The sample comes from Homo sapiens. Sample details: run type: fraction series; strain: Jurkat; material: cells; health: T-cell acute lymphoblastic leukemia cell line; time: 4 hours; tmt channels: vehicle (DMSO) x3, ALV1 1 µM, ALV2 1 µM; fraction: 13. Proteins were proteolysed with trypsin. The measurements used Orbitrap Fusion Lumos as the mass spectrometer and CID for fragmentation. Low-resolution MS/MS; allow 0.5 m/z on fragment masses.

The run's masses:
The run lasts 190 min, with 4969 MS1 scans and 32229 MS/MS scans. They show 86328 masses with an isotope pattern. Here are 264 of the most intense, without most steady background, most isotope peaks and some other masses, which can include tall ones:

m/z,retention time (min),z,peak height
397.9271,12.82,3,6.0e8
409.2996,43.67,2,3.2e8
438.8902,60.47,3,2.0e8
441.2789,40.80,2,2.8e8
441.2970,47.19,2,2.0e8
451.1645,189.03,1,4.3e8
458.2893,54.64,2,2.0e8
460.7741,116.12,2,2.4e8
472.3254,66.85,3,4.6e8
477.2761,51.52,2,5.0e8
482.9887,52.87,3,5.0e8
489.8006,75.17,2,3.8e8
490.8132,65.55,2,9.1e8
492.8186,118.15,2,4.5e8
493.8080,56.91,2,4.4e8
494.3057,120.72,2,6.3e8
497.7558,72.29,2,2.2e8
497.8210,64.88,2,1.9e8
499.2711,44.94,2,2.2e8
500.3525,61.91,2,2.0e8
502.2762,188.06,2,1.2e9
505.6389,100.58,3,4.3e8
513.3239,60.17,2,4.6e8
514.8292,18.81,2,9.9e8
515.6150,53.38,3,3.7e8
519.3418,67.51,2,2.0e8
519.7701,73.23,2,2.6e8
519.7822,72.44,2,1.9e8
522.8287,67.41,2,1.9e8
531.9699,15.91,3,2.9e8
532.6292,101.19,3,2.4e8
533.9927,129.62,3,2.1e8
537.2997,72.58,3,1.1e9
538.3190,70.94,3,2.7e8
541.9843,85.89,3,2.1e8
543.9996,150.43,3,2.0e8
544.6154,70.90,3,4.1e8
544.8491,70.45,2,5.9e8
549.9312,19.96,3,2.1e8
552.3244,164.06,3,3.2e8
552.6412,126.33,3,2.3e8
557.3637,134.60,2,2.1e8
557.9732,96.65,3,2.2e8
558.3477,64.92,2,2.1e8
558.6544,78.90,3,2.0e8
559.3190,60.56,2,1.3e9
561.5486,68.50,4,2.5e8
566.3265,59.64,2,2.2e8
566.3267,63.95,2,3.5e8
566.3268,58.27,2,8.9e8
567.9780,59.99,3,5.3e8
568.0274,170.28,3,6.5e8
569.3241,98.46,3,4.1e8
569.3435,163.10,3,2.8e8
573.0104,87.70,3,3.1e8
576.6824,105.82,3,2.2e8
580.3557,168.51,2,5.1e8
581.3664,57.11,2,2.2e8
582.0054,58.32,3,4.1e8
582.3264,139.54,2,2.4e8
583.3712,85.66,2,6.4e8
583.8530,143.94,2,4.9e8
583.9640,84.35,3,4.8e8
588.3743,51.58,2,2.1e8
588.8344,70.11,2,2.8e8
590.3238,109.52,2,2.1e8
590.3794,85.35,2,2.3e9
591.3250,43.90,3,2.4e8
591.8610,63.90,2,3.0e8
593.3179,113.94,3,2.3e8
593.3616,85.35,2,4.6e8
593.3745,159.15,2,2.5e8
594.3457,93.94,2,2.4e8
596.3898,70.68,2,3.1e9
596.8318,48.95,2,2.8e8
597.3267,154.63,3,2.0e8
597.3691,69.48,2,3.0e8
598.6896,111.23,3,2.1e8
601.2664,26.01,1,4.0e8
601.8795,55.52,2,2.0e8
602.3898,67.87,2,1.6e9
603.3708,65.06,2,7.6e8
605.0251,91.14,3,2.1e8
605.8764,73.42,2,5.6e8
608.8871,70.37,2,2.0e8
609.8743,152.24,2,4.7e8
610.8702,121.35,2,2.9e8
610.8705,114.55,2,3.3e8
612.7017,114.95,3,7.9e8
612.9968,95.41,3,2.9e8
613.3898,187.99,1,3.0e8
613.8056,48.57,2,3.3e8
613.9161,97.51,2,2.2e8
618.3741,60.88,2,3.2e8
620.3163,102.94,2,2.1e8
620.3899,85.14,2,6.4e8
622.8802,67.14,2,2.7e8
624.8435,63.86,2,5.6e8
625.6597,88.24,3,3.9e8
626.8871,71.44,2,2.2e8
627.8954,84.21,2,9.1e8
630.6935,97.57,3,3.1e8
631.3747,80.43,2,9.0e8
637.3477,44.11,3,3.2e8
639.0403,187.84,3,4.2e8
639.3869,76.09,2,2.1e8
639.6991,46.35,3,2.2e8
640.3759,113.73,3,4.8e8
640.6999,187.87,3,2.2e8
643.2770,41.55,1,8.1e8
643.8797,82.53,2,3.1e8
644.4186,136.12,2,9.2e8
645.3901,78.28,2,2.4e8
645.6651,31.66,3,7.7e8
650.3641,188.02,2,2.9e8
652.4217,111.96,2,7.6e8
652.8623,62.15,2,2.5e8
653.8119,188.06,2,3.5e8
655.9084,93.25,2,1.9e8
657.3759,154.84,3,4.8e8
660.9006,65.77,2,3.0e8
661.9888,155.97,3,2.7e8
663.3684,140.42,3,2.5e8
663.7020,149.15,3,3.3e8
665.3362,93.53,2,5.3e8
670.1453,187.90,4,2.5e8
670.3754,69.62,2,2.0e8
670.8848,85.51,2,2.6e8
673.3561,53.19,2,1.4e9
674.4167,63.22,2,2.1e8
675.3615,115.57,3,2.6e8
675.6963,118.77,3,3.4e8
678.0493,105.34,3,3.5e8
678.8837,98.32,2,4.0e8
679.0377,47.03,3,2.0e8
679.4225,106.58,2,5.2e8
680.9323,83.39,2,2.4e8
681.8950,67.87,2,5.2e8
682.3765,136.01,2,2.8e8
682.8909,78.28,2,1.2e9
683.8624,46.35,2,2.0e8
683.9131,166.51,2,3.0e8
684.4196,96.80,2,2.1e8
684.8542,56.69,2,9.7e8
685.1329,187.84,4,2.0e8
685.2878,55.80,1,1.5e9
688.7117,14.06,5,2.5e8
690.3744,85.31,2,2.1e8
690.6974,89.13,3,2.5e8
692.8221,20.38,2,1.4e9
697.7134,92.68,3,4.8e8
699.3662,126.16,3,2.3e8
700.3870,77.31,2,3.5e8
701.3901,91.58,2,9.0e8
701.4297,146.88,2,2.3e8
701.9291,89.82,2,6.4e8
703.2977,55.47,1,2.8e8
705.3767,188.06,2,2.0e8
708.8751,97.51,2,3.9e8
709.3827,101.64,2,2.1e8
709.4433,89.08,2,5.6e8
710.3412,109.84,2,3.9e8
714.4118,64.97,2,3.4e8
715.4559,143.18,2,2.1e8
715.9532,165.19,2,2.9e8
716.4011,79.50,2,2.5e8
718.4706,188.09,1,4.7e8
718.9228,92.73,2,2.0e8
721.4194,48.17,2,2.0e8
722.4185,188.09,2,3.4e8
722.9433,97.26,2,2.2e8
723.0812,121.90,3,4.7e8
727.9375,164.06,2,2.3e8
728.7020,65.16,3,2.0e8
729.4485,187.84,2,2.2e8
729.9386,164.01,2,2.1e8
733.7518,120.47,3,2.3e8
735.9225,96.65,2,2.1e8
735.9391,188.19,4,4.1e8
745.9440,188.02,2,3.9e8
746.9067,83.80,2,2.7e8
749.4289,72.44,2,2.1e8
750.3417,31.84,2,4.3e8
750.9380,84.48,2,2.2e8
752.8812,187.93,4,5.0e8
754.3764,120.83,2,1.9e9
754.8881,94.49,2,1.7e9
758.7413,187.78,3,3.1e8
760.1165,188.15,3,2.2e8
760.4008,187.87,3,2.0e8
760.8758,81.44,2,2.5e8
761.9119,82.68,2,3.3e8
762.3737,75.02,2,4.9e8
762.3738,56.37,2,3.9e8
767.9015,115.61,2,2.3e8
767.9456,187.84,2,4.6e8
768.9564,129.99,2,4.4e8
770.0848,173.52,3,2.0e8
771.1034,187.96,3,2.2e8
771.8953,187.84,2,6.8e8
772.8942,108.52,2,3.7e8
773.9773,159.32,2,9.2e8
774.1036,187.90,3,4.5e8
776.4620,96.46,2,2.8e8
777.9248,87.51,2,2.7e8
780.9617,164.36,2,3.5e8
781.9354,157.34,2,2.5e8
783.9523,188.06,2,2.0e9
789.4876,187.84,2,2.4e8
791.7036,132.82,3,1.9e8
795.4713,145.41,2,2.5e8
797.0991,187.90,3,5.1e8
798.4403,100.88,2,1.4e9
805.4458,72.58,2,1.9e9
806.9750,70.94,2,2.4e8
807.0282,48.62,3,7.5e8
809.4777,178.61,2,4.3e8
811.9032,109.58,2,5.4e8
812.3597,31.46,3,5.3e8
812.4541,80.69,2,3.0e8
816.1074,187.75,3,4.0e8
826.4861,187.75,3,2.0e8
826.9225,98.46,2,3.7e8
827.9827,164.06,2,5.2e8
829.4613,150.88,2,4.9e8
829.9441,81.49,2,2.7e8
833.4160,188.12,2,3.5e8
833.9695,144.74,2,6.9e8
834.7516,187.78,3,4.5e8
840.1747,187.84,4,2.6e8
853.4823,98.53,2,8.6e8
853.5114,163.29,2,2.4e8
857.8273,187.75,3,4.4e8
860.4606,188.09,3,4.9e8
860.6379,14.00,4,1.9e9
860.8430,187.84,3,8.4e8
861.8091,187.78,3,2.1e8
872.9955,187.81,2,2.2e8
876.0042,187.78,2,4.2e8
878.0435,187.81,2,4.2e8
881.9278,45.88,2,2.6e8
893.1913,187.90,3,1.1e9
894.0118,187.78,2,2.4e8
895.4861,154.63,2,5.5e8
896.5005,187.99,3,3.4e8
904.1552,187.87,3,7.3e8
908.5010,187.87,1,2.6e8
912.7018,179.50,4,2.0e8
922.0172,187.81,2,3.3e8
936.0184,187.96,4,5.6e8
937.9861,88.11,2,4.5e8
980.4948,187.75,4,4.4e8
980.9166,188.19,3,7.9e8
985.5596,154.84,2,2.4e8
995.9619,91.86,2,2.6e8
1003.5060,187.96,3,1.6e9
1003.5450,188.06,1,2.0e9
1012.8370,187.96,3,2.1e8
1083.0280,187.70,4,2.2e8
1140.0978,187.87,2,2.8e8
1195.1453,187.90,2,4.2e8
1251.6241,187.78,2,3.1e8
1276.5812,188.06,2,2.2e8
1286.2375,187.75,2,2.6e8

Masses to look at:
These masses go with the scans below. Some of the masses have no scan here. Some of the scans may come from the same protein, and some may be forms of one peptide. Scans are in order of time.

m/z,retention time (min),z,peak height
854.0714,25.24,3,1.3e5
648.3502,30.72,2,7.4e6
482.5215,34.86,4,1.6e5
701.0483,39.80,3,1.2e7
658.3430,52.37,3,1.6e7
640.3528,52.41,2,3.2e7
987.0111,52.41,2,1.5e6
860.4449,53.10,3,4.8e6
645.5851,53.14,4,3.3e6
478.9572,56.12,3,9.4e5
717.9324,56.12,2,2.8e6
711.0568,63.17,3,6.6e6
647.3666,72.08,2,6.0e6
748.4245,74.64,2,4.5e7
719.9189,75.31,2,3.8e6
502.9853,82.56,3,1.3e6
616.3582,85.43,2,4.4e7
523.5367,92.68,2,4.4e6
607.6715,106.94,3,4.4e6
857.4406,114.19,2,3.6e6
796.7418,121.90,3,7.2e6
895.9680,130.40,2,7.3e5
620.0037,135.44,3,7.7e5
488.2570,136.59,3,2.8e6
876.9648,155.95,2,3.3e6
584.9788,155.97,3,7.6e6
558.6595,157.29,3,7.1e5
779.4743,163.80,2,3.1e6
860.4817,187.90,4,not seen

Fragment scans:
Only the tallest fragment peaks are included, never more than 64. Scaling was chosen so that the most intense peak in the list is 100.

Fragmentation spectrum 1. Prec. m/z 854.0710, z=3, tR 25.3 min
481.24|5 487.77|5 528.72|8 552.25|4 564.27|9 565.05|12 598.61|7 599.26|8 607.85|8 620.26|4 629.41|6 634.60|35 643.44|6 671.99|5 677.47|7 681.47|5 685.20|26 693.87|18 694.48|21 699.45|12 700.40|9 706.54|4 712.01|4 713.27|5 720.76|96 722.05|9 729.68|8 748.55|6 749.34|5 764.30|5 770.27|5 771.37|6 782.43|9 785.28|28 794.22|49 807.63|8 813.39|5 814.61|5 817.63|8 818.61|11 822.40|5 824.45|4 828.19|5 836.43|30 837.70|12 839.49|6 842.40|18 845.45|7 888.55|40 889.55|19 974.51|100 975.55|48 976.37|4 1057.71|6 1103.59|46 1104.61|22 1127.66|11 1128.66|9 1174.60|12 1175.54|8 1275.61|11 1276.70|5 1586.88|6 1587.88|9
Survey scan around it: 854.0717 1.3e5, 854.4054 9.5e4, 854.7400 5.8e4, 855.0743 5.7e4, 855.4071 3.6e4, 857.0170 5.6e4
Best candidate: [TMT6plex]-AAAASSEAPAASATAEPEAGDQDSR
ID confidence: 0.90
Marked peaks: 487.77 y9^2, 552.25 y10^2, 607.85 b12^2, 620.26 y5, 629.41 y12-H2O^2, 634.60 b13-H2O^2, 643.44 b13^2, 677.47 y6, 685.20 b14-H2O^2, 693.87 b14^2, 720.76 b15-H2O^2, 729.68 b15^2, 794.22 b16^2, 817.63 b7, 836.43 y17^2, 842.40 b17^2, 888.55 b8, 889.55 b8 iso1, 974.51 y9, 975.55 y9 iso1, 1103.59 y10, 1104.61 y10 iso1, 1127.66 b11, 1128.66 b11 iso1, 1174.60 y11, 1175.54 y11 iso1, 1275.61 y12, 1276.70 y12 iso1, 1586.88 b16

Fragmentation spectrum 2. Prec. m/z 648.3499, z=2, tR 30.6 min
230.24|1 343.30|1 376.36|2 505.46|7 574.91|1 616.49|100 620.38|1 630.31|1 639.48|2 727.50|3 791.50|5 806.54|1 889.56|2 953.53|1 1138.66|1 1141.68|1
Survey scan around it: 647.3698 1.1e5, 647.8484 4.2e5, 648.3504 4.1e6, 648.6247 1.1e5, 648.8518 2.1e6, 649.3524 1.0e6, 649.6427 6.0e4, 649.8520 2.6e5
Best candidate: [TMT6plex]-LM[Oxidation]GEDEK[TMT6plex]
ID confidence: 0.90
Marked peaks: 343.30 b1, 376.36 y1, 505.46 y2, 620.38 y3, 639.48 precursor-H2O^2, 791.50 b5

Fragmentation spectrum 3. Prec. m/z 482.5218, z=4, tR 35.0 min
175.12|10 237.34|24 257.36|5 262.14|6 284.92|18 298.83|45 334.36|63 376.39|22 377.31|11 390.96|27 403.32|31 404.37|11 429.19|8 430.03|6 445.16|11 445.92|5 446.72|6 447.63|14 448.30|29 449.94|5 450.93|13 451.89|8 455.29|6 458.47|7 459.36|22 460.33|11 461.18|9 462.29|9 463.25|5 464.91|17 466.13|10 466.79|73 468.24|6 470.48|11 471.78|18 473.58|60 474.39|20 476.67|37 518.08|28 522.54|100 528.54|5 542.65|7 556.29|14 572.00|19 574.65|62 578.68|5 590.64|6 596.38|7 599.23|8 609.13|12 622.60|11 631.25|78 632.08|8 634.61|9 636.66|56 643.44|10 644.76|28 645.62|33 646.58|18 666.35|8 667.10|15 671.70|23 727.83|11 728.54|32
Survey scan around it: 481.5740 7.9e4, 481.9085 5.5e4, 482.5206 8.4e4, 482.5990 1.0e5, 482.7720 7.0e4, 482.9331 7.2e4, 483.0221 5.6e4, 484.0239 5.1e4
Best candidate: [TMT6plex]-TQHAILYM[Oxidation]NPHK[TMT6plex]
ID confidence: 0.80
Close rivals: [TMT6plex]-TQHAILYM[Oxidation]NHPK[TMT6plex] - 0.15
Marked peaks (top candidate): 257.36 y2^2, 298.83 b3^2, 334.36 b4^2, 376.39 y1, 390.96 b5^2, 447.63 b6^2, 459.36 b2, 518.08 y6^2 or b11^3, 574.65 y7^2, 596.38 b3, 631.25 y8^2, 666.35 y9^2

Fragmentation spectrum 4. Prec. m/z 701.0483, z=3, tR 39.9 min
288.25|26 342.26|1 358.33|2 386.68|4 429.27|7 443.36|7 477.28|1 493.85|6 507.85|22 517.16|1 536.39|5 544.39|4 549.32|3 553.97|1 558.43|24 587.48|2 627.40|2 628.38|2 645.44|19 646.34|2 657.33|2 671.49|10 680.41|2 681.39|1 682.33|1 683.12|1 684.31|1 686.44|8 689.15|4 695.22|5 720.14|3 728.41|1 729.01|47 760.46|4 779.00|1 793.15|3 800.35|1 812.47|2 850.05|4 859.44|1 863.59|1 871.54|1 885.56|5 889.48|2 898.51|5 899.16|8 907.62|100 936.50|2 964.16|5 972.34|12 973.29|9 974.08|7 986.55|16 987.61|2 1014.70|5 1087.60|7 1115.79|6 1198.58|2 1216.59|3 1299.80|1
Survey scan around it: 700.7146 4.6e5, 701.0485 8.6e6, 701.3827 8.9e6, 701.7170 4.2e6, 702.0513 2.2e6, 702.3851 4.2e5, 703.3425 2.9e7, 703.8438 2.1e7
Best candidate: [TMT6plex]-K[TMT6plex]QGIETPEDQNDLR
ID confidence: 0.99
Marked peaks: 288.25 y2, 358.33 b2^2, 443.36 b4^2, 493.85 y8^2, 507.85 b5^2, 544.39 y9^2, 558.43 b6^2, 587.48 b1, 628.38 y5-NH3, 645.44 y5, 646.34 y5 iso1, 671.49 b8^2, 695.22 precursor-H2O^3, 720.14 b9-H2O^2, 729.01 b9^2, 760.46 y6, 793.15 b10^2, 850.05 b11^2, 885.56 b4, 889.48 y7, 898.51 b12-H2O^2, 907.62 b12^2, 964.16 b13^2, 986.55 y8, 987.61 y8 iso1, 1014.70 b5, 1087.60 y9, 1115.79 b6, 1216.59 y10

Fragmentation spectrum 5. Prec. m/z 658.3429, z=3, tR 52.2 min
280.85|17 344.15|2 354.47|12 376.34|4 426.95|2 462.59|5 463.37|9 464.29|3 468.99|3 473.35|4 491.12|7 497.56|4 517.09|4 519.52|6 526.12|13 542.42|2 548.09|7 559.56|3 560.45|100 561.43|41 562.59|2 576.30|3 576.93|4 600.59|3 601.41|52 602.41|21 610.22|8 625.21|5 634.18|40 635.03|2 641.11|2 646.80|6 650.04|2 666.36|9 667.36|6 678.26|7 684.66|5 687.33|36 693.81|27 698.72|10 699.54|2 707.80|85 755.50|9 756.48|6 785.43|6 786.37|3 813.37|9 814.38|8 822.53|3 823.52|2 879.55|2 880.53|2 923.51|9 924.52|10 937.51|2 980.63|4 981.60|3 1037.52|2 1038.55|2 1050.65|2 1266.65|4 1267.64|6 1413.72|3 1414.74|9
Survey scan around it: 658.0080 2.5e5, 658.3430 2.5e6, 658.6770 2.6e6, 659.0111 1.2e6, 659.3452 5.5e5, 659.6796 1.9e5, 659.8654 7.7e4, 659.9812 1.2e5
Best candidate: [TMT6plex]-DQQPGPAGGGGDFPSK[TMT6plex]
ID confidence: 0.99
Marked peaks: 280.85 y3^2, 354.47 y4^2, 376.34 y1, 463.37 y2, 464.29 y2 iso1, 468.99 y7^2, 473.35 b2, 497.56 y8^2, 519.52 b9^2, 526.12 y9^2, 542.42 y3-H2O, 548.09 b10^2, 560.45 y3, 576.30 b11^2, 601.41 b3, 602.41 b3 iso1, 634.18 b12^2, 687.33 y13^2, 707.80 b13^2, 755.50 b5, 822.53 y5, 879.55 y6, 923.51 b7, 980.63 b8, 1037.52 b9, 1050.65 y9, 1266.65 b12, 1413.72 b13

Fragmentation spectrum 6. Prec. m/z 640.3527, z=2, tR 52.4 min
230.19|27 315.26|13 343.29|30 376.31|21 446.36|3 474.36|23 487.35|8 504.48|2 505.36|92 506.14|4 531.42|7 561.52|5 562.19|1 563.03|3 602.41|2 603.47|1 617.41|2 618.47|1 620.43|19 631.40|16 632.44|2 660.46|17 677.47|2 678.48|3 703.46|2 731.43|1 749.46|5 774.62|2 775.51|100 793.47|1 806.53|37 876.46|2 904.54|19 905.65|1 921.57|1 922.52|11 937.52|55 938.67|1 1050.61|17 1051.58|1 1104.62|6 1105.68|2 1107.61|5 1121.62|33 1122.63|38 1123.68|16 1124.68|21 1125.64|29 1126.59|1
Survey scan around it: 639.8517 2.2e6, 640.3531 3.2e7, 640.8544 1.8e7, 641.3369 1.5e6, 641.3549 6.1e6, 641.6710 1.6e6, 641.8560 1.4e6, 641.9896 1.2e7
Against scan 2, this peptide measures about 15.99 Da lighter. Shared peaks include that scan's b1, y1, y2 and y3. Moved by the same mass: scan 2's b5 to 775.51.
Best candidate: [TMT6plex]-LMGEDEK[TMT6plex]
ID confidence: 0.99
Marked peaks: 315.26 a1, 343.29 b1, 376.31 y1, 446.36 a2, 474.36 b2, 487.35 y2-H2O, 505.36 y2, 531.42 b3, 602.41 y3-H2O, 620.43 y3, 631.40 precursor-H2O^2, 660.46 b4, 731.43 y4-H2O, 749.46 y4, 775.51 b5, 806.53 y5, 876.46 a6, 904.54 b6, 905.65 b6 iso1, 937.52 y6, 938.67 y6 iso1

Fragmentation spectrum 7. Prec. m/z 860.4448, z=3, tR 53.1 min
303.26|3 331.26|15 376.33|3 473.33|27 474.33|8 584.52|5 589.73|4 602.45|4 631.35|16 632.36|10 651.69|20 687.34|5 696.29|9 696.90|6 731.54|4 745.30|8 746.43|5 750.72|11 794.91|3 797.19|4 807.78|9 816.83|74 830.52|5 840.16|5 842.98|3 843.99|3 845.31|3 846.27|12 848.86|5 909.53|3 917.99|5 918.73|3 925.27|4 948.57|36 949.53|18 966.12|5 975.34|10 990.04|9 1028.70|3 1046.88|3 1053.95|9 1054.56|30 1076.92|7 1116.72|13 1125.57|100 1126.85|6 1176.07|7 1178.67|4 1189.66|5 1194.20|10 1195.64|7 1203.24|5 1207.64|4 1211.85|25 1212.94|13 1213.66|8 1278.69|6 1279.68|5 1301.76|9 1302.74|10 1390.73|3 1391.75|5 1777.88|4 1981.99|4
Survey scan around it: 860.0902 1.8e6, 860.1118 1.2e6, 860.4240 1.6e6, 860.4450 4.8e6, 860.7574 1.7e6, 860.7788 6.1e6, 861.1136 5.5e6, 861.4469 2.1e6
Best candidate: [TMT6plex]-TPPPRPSPLEAGSDGC[Carbamidomethyl]EEPK[TMT6plex]
ID confidence: 0.99
Marked peaks: 303.26 a1, 331.26 b1, 376.33 y1, 473.33 y2, 474.33 y2 iso1, 584.52 y3-H2O, 602.45 y3, 651.69 b10^2, 731.54 y4, 750.72 y19^3 or b13-NH3^2, 816.83 b14^2, 845.31 b15^2, 925.27 b16^2, 948.57 y6, 949.53 y6 iso1, 1053.95 b18^2, 1076.92 y18^2, 1189.66 y9-H2O, 1207.64 y9, 1278.69 y10, 1279.68 y10 iso1, 1301.76 b10

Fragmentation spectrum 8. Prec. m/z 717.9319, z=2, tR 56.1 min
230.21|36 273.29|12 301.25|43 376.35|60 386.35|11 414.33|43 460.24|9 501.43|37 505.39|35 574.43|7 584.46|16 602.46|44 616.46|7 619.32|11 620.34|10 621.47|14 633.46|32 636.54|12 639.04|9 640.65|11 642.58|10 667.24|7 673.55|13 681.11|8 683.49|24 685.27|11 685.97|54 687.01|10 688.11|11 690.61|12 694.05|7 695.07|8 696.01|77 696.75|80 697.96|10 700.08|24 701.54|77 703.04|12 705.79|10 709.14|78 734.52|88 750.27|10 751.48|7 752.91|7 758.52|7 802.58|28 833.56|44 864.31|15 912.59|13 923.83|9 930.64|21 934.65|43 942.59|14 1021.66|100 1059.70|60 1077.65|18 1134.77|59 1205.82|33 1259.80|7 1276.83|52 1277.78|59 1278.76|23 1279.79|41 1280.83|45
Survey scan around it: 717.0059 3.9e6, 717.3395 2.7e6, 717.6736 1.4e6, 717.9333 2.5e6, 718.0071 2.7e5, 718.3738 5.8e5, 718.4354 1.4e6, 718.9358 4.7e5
Best candidate: [TMT6plex]-ALSTVTQEK[TMT6plex]
ID confidence: 0.99
Marked peaks: 273.29 a1, 301.25 b1, 376.35 y1, 386.35 a2, 414.33 b2, 501.43 b3, 505.39 y2, 574.43 a4, 584.46 b4-H2O, 602.46 b4, 616.46 y3-NH3, 633.46 y3, 673.55 a5, 683.49 b5-H2O, 701.54 b5, 709.14 precursor-H2O^2, 734.52 y4, 802.58 b6, 833.56 y5, 912.59 b7-H2O, 930.64 b7, 934.65 y6, 1021.66 y7, 1059.70 b8, 1134.77 y8

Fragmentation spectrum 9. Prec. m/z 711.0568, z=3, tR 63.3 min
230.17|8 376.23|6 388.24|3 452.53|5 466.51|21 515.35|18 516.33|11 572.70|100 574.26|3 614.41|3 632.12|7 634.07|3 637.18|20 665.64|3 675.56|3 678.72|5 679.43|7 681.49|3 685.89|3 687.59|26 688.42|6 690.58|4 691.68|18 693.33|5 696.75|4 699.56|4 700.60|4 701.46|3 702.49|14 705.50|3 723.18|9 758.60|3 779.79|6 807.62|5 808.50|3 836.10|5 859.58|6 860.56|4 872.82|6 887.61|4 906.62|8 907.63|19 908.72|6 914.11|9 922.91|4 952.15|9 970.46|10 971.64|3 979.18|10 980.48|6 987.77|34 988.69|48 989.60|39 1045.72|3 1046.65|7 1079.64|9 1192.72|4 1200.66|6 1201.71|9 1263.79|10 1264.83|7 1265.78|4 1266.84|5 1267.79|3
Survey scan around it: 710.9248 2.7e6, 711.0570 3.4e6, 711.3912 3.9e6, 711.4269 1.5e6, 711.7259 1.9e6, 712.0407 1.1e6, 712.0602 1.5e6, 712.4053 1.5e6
Best candidate: [TMT6plex]-SAWK[TMT6plex]PDETAPQSSLR
ID confidence: 0.99
Marked peaks: 388.24 b2, 466.51 b4^2, 572.70 b6^2, 574.26 b3, 637.18 b7^2, 687.59 b8^2 or y6, 723.18 b9^2, 758.60 y7, 859.58 y8, 979.18 b14^2, 988.69 y9, 989.60 y9 iso1, 1200.66 y11

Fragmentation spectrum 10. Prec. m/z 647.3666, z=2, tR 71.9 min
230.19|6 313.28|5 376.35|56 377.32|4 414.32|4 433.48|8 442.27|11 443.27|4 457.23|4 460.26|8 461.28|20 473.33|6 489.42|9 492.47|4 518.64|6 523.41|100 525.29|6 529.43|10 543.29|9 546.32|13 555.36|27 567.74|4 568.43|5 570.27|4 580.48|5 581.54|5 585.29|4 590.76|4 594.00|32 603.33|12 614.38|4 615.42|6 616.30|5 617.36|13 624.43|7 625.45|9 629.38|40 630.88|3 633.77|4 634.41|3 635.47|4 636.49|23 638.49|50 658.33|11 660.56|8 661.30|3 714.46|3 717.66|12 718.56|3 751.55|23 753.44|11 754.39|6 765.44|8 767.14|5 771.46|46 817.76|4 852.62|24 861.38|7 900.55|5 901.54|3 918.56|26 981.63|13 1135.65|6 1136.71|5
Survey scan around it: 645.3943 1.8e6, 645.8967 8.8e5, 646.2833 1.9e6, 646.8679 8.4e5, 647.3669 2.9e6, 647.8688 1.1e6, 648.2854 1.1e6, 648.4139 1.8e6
Best candidate: LAQETDIFK[TMT6plex]
ID confidence: 0.99
Marked peaks: 313.28 b3, 376.35 y1, 377.32 y1 iso1, 414.32 a4, 442.27 b4, 443.27 b4 iso1, 523.41 y2, 525.29 b5-H2O, 543.29 b5, 546.32 y7-H2O^2, 555.36 y7^2, 636.49 y3, 638.49 precursor-H2O^2, 658.33 b6, 751.55 y4, 753.44 b7-H2O, 771.46 b7, 852.62 y5, 900.55 b8-H2O, 918.56 b8, 981.63 y6

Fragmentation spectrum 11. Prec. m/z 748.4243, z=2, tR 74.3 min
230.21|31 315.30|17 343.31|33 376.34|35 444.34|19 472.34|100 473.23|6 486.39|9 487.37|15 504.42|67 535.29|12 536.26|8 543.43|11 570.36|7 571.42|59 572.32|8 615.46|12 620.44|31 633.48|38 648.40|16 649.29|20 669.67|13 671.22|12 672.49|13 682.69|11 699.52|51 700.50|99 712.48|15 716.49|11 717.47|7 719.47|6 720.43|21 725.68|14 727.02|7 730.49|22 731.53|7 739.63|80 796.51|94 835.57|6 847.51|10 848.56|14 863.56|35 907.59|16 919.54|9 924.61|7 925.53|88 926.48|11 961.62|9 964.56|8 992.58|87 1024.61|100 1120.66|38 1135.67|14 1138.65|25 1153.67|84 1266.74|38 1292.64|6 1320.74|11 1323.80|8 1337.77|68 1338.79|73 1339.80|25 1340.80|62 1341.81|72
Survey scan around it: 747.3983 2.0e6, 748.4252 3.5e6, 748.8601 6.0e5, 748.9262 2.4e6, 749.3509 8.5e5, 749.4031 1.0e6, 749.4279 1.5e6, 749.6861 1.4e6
Best candidate: [TMT6plex]-LEVEYEQK[TMT6plex]
ID confidence: 0.99
Marked peaks: 315.30 a1, 343.31 b1, 376.34 y1, 444.34 a2, 472.34 b2, 473.23 b2 iso1, 486.39 y2-H2O, 487.37 y2-NH3, 504.42 y2, 543.43 a3, 571.42 b3, 572.32 b3 iso1, 615.46 y3-H2O, 633.48 y3, 672.49 a4, 700.50 b4, 739.63 precursor-H2O^2, 796.51 y4, 835.57 a5, 863.56 b5, 907.59 y5-H2O, 925.53 y5, 926.48 y5 iso1, 964.56 a6, 992.58 b6, 1024.61 y6, 1120.66 b7, 1135.67 y7-H2O, 1153.67 y7

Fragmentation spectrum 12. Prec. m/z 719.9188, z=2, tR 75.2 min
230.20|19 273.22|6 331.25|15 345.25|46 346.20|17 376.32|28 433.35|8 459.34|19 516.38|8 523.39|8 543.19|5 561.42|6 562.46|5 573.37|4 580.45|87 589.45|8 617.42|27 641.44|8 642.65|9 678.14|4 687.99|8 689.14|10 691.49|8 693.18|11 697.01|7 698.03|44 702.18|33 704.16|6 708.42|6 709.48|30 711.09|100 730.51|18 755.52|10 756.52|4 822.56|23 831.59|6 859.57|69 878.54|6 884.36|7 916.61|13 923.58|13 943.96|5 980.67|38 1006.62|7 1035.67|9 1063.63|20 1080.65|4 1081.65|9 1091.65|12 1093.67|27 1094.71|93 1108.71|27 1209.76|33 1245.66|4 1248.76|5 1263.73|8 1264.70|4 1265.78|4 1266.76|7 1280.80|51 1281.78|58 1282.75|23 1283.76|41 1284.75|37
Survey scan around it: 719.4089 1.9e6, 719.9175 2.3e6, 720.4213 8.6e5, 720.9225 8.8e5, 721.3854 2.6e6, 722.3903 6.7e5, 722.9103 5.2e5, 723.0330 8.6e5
Best candidate: [TMT6plex]-TQGTLEGFK[TMT6plex]
ID confidence: 0.99
Marked peaks: 331.25 b1, 376.32 y1, 459.34 b2, 516.38 b3, 523.39 y2, 580.45 y3, 589.45 a4, 617.42 b4, 691.49 y4-H2O, 709.48 y4, 711.09 precursor-H2O^2, 730.51 b5, 822.56 y5, 831.59 a6, 859.57 b6, 916.61 b7, 923.58 y6, 980.67 y7, 1035.67 a8, 1063.63 b8, 1091.65 y8-NH3, 1108.71 y8

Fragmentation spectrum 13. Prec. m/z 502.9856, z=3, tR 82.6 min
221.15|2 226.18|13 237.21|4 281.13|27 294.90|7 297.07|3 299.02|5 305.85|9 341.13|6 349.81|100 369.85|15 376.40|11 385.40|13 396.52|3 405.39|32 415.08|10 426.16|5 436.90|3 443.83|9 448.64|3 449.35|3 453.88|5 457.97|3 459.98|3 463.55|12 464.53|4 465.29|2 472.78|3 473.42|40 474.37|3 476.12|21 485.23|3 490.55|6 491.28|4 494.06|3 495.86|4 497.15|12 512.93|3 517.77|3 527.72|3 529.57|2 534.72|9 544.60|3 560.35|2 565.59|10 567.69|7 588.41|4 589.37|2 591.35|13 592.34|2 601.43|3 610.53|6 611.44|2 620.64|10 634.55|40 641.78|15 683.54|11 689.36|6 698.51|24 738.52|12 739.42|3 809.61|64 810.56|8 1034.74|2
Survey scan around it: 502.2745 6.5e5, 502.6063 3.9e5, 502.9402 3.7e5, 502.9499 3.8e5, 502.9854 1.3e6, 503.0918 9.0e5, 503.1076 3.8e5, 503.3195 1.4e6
Best candidate: [TMT6plex]-PAVLQAPQPK[TMT6plex]
ID confidence: 0.99
Marked peaks: 237.21 y2^2, 305.85 b4^2, 349.81 y4^2, 369.85 b5^2, 376.40 y1, 385.40 y5^2, 405.39 b6^2, 449.35 y6^2, 453.88 b7^2, 473.42 y2, 474.37 y2 iso1, 591.35 y9^2, 601.43 y3, 610.53 b4, 611.44 b4 iso1, 698.51 y4, 738.52 b5, 739.42 b5 iso1, 809.61 b6, 810.56 b6 iso1, 1034.74 b8

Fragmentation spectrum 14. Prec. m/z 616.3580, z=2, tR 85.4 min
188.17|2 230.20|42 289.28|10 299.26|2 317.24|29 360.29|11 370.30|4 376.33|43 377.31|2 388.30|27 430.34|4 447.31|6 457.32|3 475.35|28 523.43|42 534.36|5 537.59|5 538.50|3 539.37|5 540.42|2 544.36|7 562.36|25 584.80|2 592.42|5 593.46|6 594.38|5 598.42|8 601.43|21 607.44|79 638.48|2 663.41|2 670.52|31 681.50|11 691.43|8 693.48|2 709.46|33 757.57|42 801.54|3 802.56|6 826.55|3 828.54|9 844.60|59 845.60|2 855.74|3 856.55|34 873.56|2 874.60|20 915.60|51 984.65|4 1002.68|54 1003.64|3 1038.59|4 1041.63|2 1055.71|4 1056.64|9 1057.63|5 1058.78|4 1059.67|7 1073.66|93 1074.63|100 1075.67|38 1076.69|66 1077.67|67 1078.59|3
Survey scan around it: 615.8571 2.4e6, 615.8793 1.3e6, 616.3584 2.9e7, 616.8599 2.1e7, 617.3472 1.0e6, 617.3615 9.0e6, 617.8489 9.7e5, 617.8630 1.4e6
Best candidate: [TMT6plex]-SASSFFK[TMT6plex]
ID confidence: 0.99
Marked peaks: 289.28 a1, 317.24 b1, 360.29 a2, 370.30 b2-H2O, 376.33 y1, 377.31 y1 iso1, 388.30 b2, 447.31 a3, 457.32 b3-H2O, 475.35 b3, 523.43 y2, 534.36 a4, 544.36 b4-H2O, 562.36 b4, 607.44 precursor-H2O^2, 670.52 y3, 681.50 a5, 691.43 b5-H2O, 709.46 b5, 757.57 y4, 826.55 y5-H2O, 828.54 a6, 844.60 y5, 845.60 y5 iso1, 856.55 b6, 915.60 y6

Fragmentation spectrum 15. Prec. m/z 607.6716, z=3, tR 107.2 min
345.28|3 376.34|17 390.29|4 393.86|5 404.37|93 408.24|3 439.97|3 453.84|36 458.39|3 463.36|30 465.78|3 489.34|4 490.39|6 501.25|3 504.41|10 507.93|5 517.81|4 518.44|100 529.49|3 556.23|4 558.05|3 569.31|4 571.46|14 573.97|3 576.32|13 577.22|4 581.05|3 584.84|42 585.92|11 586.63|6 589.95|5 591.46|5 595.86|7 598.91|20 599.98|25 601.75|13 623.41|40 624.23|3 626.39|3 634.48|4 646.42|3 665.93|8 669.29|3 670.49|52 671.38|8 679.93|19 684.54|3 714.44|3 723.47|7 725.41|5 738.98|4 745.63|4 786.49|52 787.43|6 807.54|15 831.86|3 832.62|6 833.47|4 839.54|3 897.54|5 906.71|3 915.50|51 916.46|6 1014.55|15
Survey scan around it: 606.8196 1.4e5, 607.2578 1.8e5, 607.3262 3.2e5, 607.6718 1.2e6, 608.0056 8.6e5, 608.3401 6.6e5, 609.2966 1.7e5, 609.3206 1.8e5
Best candidate: [TMT6plex]-DLLVHVEYC[Carbamidomethyl]SK[TMT6plex]
ID confidence: 0.99
Marked peaks: 345.28 b1, 376.34 y1, 404.37 b5^2, 453.84 b6^2, 463.36 y2, 507.93 y6^2, 518.44 b7^2, 571.46 b3, 576.32 y7^2, 599.98 b8^2, 601.75 precursor-H2O^3, 623.41 y3, 624.23 y3 iso1, 670.49 b4, 671.38 b4 iso1, 679.93 b9^2, 723.47 b10^2, 738.98 y10^2, 786.49 y4, 787.43 y4 iso1, 807.54 b5, 906.71 b6, 915.50 y5, 916.46 y5 iso1, 1014.55 y6

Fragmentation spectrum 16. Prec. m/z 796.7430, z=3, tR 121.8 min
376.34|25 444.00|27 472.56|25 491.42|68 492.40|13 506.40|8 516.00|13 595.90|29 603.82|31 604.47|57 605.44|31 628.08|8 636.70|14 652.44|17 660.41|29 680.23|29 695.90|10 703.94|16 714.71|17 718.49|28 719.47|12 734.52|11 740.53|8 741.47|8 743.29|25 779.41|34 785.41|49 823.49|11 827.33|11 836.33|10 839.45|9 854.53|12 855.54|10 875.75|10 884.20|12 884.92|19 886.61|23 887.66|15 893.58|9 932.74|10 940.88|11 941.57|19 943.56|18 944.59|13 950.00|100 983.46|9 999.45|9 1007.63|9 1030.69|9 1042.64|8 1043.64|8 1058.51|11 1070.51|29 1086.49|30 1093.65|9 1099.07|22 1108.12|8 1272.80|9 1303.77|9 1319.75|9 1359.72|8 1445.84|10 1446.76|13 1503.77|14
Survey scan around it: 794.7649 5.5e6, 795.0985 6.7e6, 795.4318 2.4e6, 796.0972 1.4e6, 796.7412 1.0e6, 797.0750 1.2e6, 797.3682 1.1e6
Best candidate: [TMT6plex]-IYSFNSTNDSSGPANLDK[TMT6plex]
ID confidence: 0.99
Marked peaks: 376.34 y1, 444.00 y6^2, 472.56 y7^2, 491.42 y2, 492.40 y2 iso1, 506.40 b2, 516.00 y8^2, 604.47 y3, 628.08 b9-NH3^2, 636.70 b9^2, 680.23 b10^2, 718.49 y4, 719.47 y4 iso1, 740.53 b4, 854.53 b5, 884.20 b15-H2O^2, 886.61 y6, 887.66 y6 iso1, 941.57 b6, 943.56 y7, 944.59 y7 iso1, 1030.69 y8, 1042.64 b7, 1445.84 b11

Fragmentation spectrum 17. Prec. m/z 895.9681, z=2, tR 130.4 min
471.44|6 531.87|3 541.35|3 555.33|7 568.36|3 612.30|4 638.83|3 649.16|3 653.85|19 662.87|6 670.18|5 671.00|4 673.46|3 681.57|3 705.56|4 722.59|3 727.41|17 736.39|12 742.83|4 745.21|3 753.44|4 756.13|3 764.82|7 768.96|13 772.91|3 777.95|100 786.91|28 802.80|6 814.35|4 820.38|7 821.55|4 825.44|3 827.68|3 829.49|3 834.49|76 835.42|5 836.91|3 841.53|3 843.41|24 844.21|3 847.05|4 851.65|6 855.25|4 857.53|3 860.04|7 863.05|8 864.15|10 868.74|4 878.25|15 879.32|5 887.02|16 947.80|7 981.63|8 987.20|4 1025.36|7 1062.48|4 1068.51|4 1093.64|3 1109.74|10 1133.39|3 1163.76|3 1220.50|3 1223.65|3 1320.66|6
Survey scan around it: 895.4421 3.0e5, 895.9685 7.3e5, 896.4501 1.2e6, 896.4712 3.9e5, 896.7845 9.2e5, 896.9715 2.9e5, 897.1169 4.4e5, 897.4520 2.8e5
Best candidate: [TMT6plex]-LQPHEFQGGTFTIS
ID confidence: 0.99
Marked peaks: 471.44 b2, 705.56 b4, 727.41 b11-H2O^2, 736.39 b11^2, 777.95 b12-H2O^2, 786.91 b12^2, 834.49 b5, 835.42 b5 iso1, 887.02 precursor-H2O^2, 981.63 b6, 1068.51 y10-H2O, 1109.74 b7, 1320.66 y12

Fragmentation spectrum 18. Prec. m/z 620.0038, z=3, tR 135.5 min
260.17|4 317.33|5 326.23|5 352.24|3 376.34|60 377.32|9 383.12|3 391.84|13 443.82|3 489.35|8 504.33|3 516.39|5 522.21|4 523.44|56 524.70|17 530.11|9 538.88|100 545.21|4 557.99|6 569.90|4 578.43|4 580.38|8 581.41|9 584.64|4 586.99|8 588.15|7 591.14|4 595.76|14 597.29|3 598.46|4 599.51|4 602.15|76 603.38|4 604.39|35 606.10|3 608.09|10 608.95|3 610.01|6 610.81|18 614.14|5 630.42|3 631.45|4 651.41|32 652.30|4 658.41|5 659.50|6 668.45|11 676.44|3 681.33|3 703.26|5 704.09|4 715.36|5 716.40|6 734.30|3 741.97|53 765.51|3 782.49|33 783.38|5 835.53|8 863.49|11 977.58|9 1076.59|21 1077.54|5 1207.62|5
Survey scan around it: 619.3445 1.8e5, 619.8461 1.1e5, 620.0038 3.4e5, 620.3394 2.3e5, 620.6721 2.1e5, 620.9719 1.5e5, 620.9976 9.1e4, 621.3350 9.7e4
Best candidate: [TMT6plex]-TGTLTC[Carbamidomethyl]NVMQFK[TMT6plex]
ID confidence: 0.99
Marked peaks: 326.23 y3^2, 376.34 y1, 377.32 y1 iso1, 391.84 y4^2, 523.44 y2, 530.11 b8-H2O^2, 538.88 b8^2, 578.43 y7^2, 595.76 b9-H2O^2 or b9-NH3^2, 604.39 b9^2, 651.41 y3, 652.30 y3 iso1, 668.45 b10^2, 741.97 b11^2, 782.49 y4, 783.38 y4 iso1, 863.49 b6, 977.58 b7, 1076.59 b8, 1077.54 b8 iso1, 1207.62 b9

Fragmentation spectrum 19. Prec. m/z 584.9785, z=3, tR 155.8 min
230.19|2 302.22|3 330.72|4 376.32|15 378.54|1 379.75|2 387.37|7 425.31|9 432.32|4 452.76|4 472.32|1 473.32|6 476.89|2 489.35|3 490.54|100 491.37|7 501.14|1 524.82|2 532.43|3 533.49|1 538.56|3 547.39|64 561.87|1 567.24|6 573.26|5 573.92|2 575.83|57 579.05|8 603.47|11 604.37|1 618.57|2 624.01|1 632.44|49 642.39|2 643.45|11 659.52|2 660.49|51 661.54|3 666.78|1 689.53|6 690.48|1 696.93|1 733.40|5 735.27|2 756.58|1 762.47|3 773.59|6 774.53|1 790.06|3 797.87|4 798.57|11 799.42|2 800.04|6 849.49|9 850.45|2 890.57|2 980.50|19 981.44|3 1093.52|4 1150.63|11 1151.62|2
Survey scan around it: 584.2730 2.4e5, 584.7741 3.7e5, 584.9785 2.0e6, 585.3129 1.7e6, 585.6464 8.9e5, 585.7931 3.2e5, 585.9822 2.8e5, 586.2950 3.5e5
Best candidate: [TMT6plex]-DMVC[Carbamidomethyl]NMLGLNK[TMT6plex]
ID confidence: 0.99
Marked peaks: 302.22 y3^2, 330.72 y4^2, 376.32 y1, 387.37 y5^2, 425.31 b5^2, 452.76 y6^2, 473.32 y2-NH3, 490.54 y2 or b6^2, 547.39 a3 or b7^2, 575.83 b8^2, 579.05 precursor-H2O^3, 603.47 y3, 604.37 y3 iso1, 632.44 b9^2, 642.39 y4-H2O, 643.45 y4-NH3, 660.49 y4, 661.54 y4 iso1, 689.53 b10^2, 773.59 y5, 774.53 y5 iso1, 849.49 b5, 850.45 b5 iso1, 980.50 b6, 981.44 b6 iso1, 1093.52 b7, 1150.63 b8, 1151.62 b8 iso1

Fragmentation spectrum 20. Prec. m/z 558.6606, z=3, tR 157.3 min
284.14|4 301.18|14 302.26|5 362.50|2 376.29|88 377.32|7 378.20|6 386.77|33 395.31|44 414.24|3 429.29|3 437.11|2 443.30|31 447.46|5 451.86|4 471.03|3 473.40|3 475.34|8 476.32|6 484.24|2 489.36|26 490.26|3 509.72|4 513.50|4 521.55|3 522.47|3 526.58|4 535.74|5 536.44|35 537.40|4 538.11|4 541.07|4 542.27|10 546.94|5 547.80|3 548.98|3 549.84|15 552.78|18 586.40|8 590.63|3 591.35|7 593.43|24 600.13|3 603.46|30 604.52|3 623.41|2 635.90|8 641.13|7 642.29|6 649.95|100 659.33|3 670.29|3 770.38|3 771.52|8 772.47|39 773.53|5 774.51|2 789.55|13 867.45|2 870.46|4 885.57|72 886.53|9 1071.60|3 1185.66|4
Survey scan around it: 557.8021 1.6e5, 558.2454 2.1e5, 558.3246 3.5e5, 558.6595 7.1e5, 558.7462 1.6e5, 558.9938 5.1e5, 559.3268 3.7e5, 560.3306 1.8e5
Best candidate: [TMT6plex]-AQN[Deamidated]DLIWNIK[TMT6plex]
ID confidence: 0.95
Marked peaks: 301.18 b1, 376.29 y1, 377.32 y1 iso1, 386.77 b5^2, 395.31 y4^2, 429.29 b2, 443.30 b6^2, 451.86 y5^2, 489.36 y2, 490.26 y2 iso1, 536.44 b7^2, 552.78 precursor-H2O^3, 586.40 y3-NH3, 593.43 b8^2, 603.46 y3, 604.52 y3 iso1, 623.41 y8^2, 649.95 b9^2, 659.33 b4, 771.52 y4-H2O, 772.47 b5, 773.53 b5 iso1, 789.55 y4, 885.57 b6, 886.53 b6 iso1, 1071.60 b7, 1185.66 b8

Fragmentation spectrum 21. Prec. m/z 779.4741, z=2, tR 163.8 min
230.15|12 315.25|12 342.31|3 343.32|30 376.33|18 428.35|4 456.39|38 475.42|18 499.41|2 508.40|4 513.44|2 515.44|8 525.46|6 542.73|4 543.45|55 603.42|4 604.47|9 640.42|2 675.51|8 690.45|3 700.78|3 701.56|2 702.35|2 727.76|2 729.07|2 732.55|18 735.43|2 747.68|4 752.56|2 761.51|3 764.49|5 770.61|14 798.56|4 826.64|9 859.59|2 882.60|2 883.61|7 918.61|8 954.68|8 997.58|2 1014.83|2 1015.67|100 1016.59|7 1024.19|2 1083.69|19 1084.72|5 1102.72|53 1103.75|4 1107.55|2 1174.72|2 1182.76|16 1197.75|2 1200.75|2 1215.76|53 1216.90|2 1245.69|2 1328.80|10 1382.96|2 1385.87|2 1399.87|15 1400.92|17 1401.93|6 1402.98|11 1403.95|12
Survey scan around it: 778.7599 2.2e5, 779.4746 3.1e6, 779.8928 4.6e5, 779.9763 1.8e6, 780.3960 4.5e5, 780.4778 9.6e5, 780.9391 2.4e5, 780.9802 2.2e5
Best candidate: [TMT6plex]-ILSPWGAEVK[TMT6plex]
ID confidence: 0.99
Marked peaks: 315.25 a1, 343.32 b1, 376.33 y1, 428.35 a2, 456.39 b2, 475.42 y2, 508.40 y7^2, 515.44 a3, 525.46 b3-H2O, 543.45 b3, 604.47 y3, 675.51 y4, 732.55 y5, 770.61 precursor-H2O^2, 798.56 a5, 826.64 b5, 883.61 b6, 918.61 y6, 954.68 b7, 997.58 y7-H2O, 1015.67 y7, 1016.59 y7 iso1, 1083.69 b8, 1102.72 y8, 1103.75 y8 iso1, 1182.76 b9, 1197.75 y9-H2O, 1215.76 y9, 1216.90 y9 iso1

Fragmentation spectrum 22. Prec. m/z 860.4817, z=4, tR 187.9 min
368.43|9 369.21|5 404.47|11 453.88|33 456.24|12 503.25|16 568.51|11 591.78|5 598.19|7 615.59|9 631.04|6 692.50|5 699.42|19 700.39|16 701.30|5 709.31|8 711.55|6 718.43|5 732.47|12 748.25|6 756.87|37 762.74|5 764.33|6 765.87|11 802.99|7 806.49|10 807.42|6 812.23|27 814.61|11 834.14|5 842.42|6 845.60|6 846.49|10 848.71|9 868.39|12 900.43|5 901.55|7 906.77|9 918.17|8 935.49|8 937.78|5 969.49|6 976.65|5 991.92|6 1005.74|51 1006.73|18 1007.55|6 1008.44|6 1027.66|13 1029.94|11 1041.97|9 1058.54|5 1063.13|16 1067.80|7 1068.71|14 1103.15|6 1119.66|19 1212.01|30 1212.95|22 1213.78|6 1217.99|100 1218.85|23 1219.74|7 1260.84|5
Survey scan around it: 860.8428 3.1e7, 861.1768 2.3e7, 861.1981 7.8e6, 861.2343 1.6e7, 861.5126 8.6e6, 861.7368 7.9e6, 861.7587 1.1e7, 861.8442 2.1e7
Best candidate: [TMT6plex]-VAPAPAAVVPPTGPGMAPVPTGVFTDIPISNIR
ID confidence: 0.90
Marked peaks: 404.47 b7^2, 453.88 b8^2, 568.51 b4, 699.42 y6, 718.43 b6-H2O, 756.87 b15^2, 848.71 b17-H2O^2, 1005.74 b9, 1006.73 b9 iso1, 1041.97 y20^2, 1217.99 y24^2

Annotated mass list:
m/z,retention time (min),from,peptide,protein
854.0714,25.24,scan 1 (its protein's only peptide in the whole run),[TMT6plex]-AAAASSEAPAASATAEPEAGDQDSR,RASA2 (rests on one peptide)
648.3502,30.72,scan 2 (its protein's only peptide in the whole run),[TMT6plex]-LM[Oxidation]GEDEK[TMT6plex],PFDN2 (rests on one peptide)
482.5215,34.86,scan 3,[TMT6plex]-TQHAILYM[Oxidation]NPHK[TMT6plex] (uncertain),"DHX29, if the peptide is right"
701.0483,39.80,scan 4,[TMT6plex]-K[TMT6plex]QGIETPEDQNDLR,SF1 (or a close relative)
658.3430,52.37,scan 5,[TMT6plex]-DQQPGPAGGGGDFPSK[TMT6plex],SF1
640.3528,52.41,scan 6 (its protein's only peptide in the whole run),[TMT6plex]-LMGEDEK[TMT6plex],PFDN2 (rests on one peptide)
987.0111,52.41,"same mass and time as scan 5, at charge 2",[TMT6plex]-DQQPGPAGGGGDFPSK[TMT6plex],SF1
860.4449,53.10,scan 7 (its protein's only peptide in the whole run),[TMT6plex]-TPPPRPSPLEAGSDGC[Carbamidomethyl]EEPK[TMT6plex],SPINDOC (rests on one peptide)
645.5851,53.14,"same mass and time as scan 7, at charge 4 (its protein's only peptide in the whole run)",[TMT6plex]-TPPPRPSPLEAGSDGC[Carbamidomethyl]EEPK[TMT6plex],SPINDOC (rests on one peptide)
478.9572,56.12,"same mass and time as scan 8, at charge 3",[TMT6plex]-ALSTVTQEK[TMT6plex],PCNT
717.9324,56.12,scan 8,[TMT6plex]-ALSTVTQEK[TMT6plex],PCNT
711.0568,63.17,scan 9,[TMT6plex]-SAWK[TMT6plex]PDETAPQSSLR,PCNT
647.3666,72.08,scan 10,LAQETDIFK[TMT6plex],FSAF1
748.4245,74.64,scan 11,[TMT6plex]-LEVEYEQK[TMT6plex],WBP11
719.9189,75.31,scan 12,[TMT6plex]-TQGTLEGFK[TMT6plex],PCNT
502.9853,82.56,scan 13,[TMT6plex]-PAVLQAPQPK[TMT6plex],RANBP3
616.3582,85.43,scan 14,[TMT6plex]-SASSFFK[TMT6plex],FSAF1
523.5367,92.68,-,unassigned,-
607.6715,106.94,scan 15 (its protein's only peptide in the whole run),[TMT6plex]-DLLVHVEYC[Carbamidomethyl]SK[TMT6plex],CEP55 (rests on one peptide)
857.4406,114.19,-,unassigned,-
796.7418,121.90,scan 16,[TMT6plex]-IYSFNSTNDSSGPANLDK[TMT6plex],DHX29
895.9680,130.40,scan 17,[TMT6plex]-LQPHEFQGGTFTIS,DLAT
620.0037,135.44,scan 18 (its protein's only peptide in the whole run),[TMT6plex]-TGTLTC[Carbamidomethyl]NVMQFK[TMT6plex],ATP8A1 (rests on one peptide)
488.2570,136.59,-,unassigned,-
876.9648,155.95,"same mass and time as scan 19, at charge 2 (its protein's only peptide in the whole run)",[TMT6plex]-DMVC[Carbamidomethyl]NMLGLNK[TMT6plex],MED23 (rests on one peptide)
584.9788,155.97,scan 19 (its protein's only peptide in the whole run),[TMT6plex]-DMVC[Carbamidomethyl]NMLGLNK[TMT6plex],MED23 (rests on one peptide)
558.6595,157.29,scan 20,[TMT6plex]-AQN[Deamidated]DLIWNIK[TMT6plex],PARP1
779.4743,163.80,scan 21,[TMT6plex]-ILSPWGAEVK[TMT6plex],PARP1
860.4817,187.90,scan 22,[TMT6plex]-VAPAPAAVVPPTGPGMAPVPTGVFTDIPISNIR,DLAT

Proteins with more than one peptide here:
- Scans 4 and 5: 2 peptides of Isoform 5 of Splicing factor 1 (SF1, Q15637-5). These scans cover residues 125-140 and 352-365 of its 673 residues. 1 of the peptides could also come from a close relative.
- Scans 8, 9 and 12: 3 peptides of Pericentrin (PCNT, O95613). These scans cover residues 1333-1341, 3058-3066 and 3096-3110 of its 3336 residues.
- Scans 10 and 14: 2 peptides of 40S small subunit processome assembly factor 1 (FSAF1, Q8NDD1). These scans cover residues 86-92 and 231-239 of its 293 residues.
- Scans 17 and 22: 2 peptides of Dihydrolipoyllysine-residue acetyltransferase component of pyruvate dehydrogenase complex, mitochondrial (DLAT, P10515). These scans cover residues 397-429 and 553-566 of its 647 residues.
- Scans 20 and 21: 2 peptides of Poly [ADP-ribose] polymerase 1 (PARP1, P09874). These scans cover residues 240-249 and 477-486 of its 1014 residues.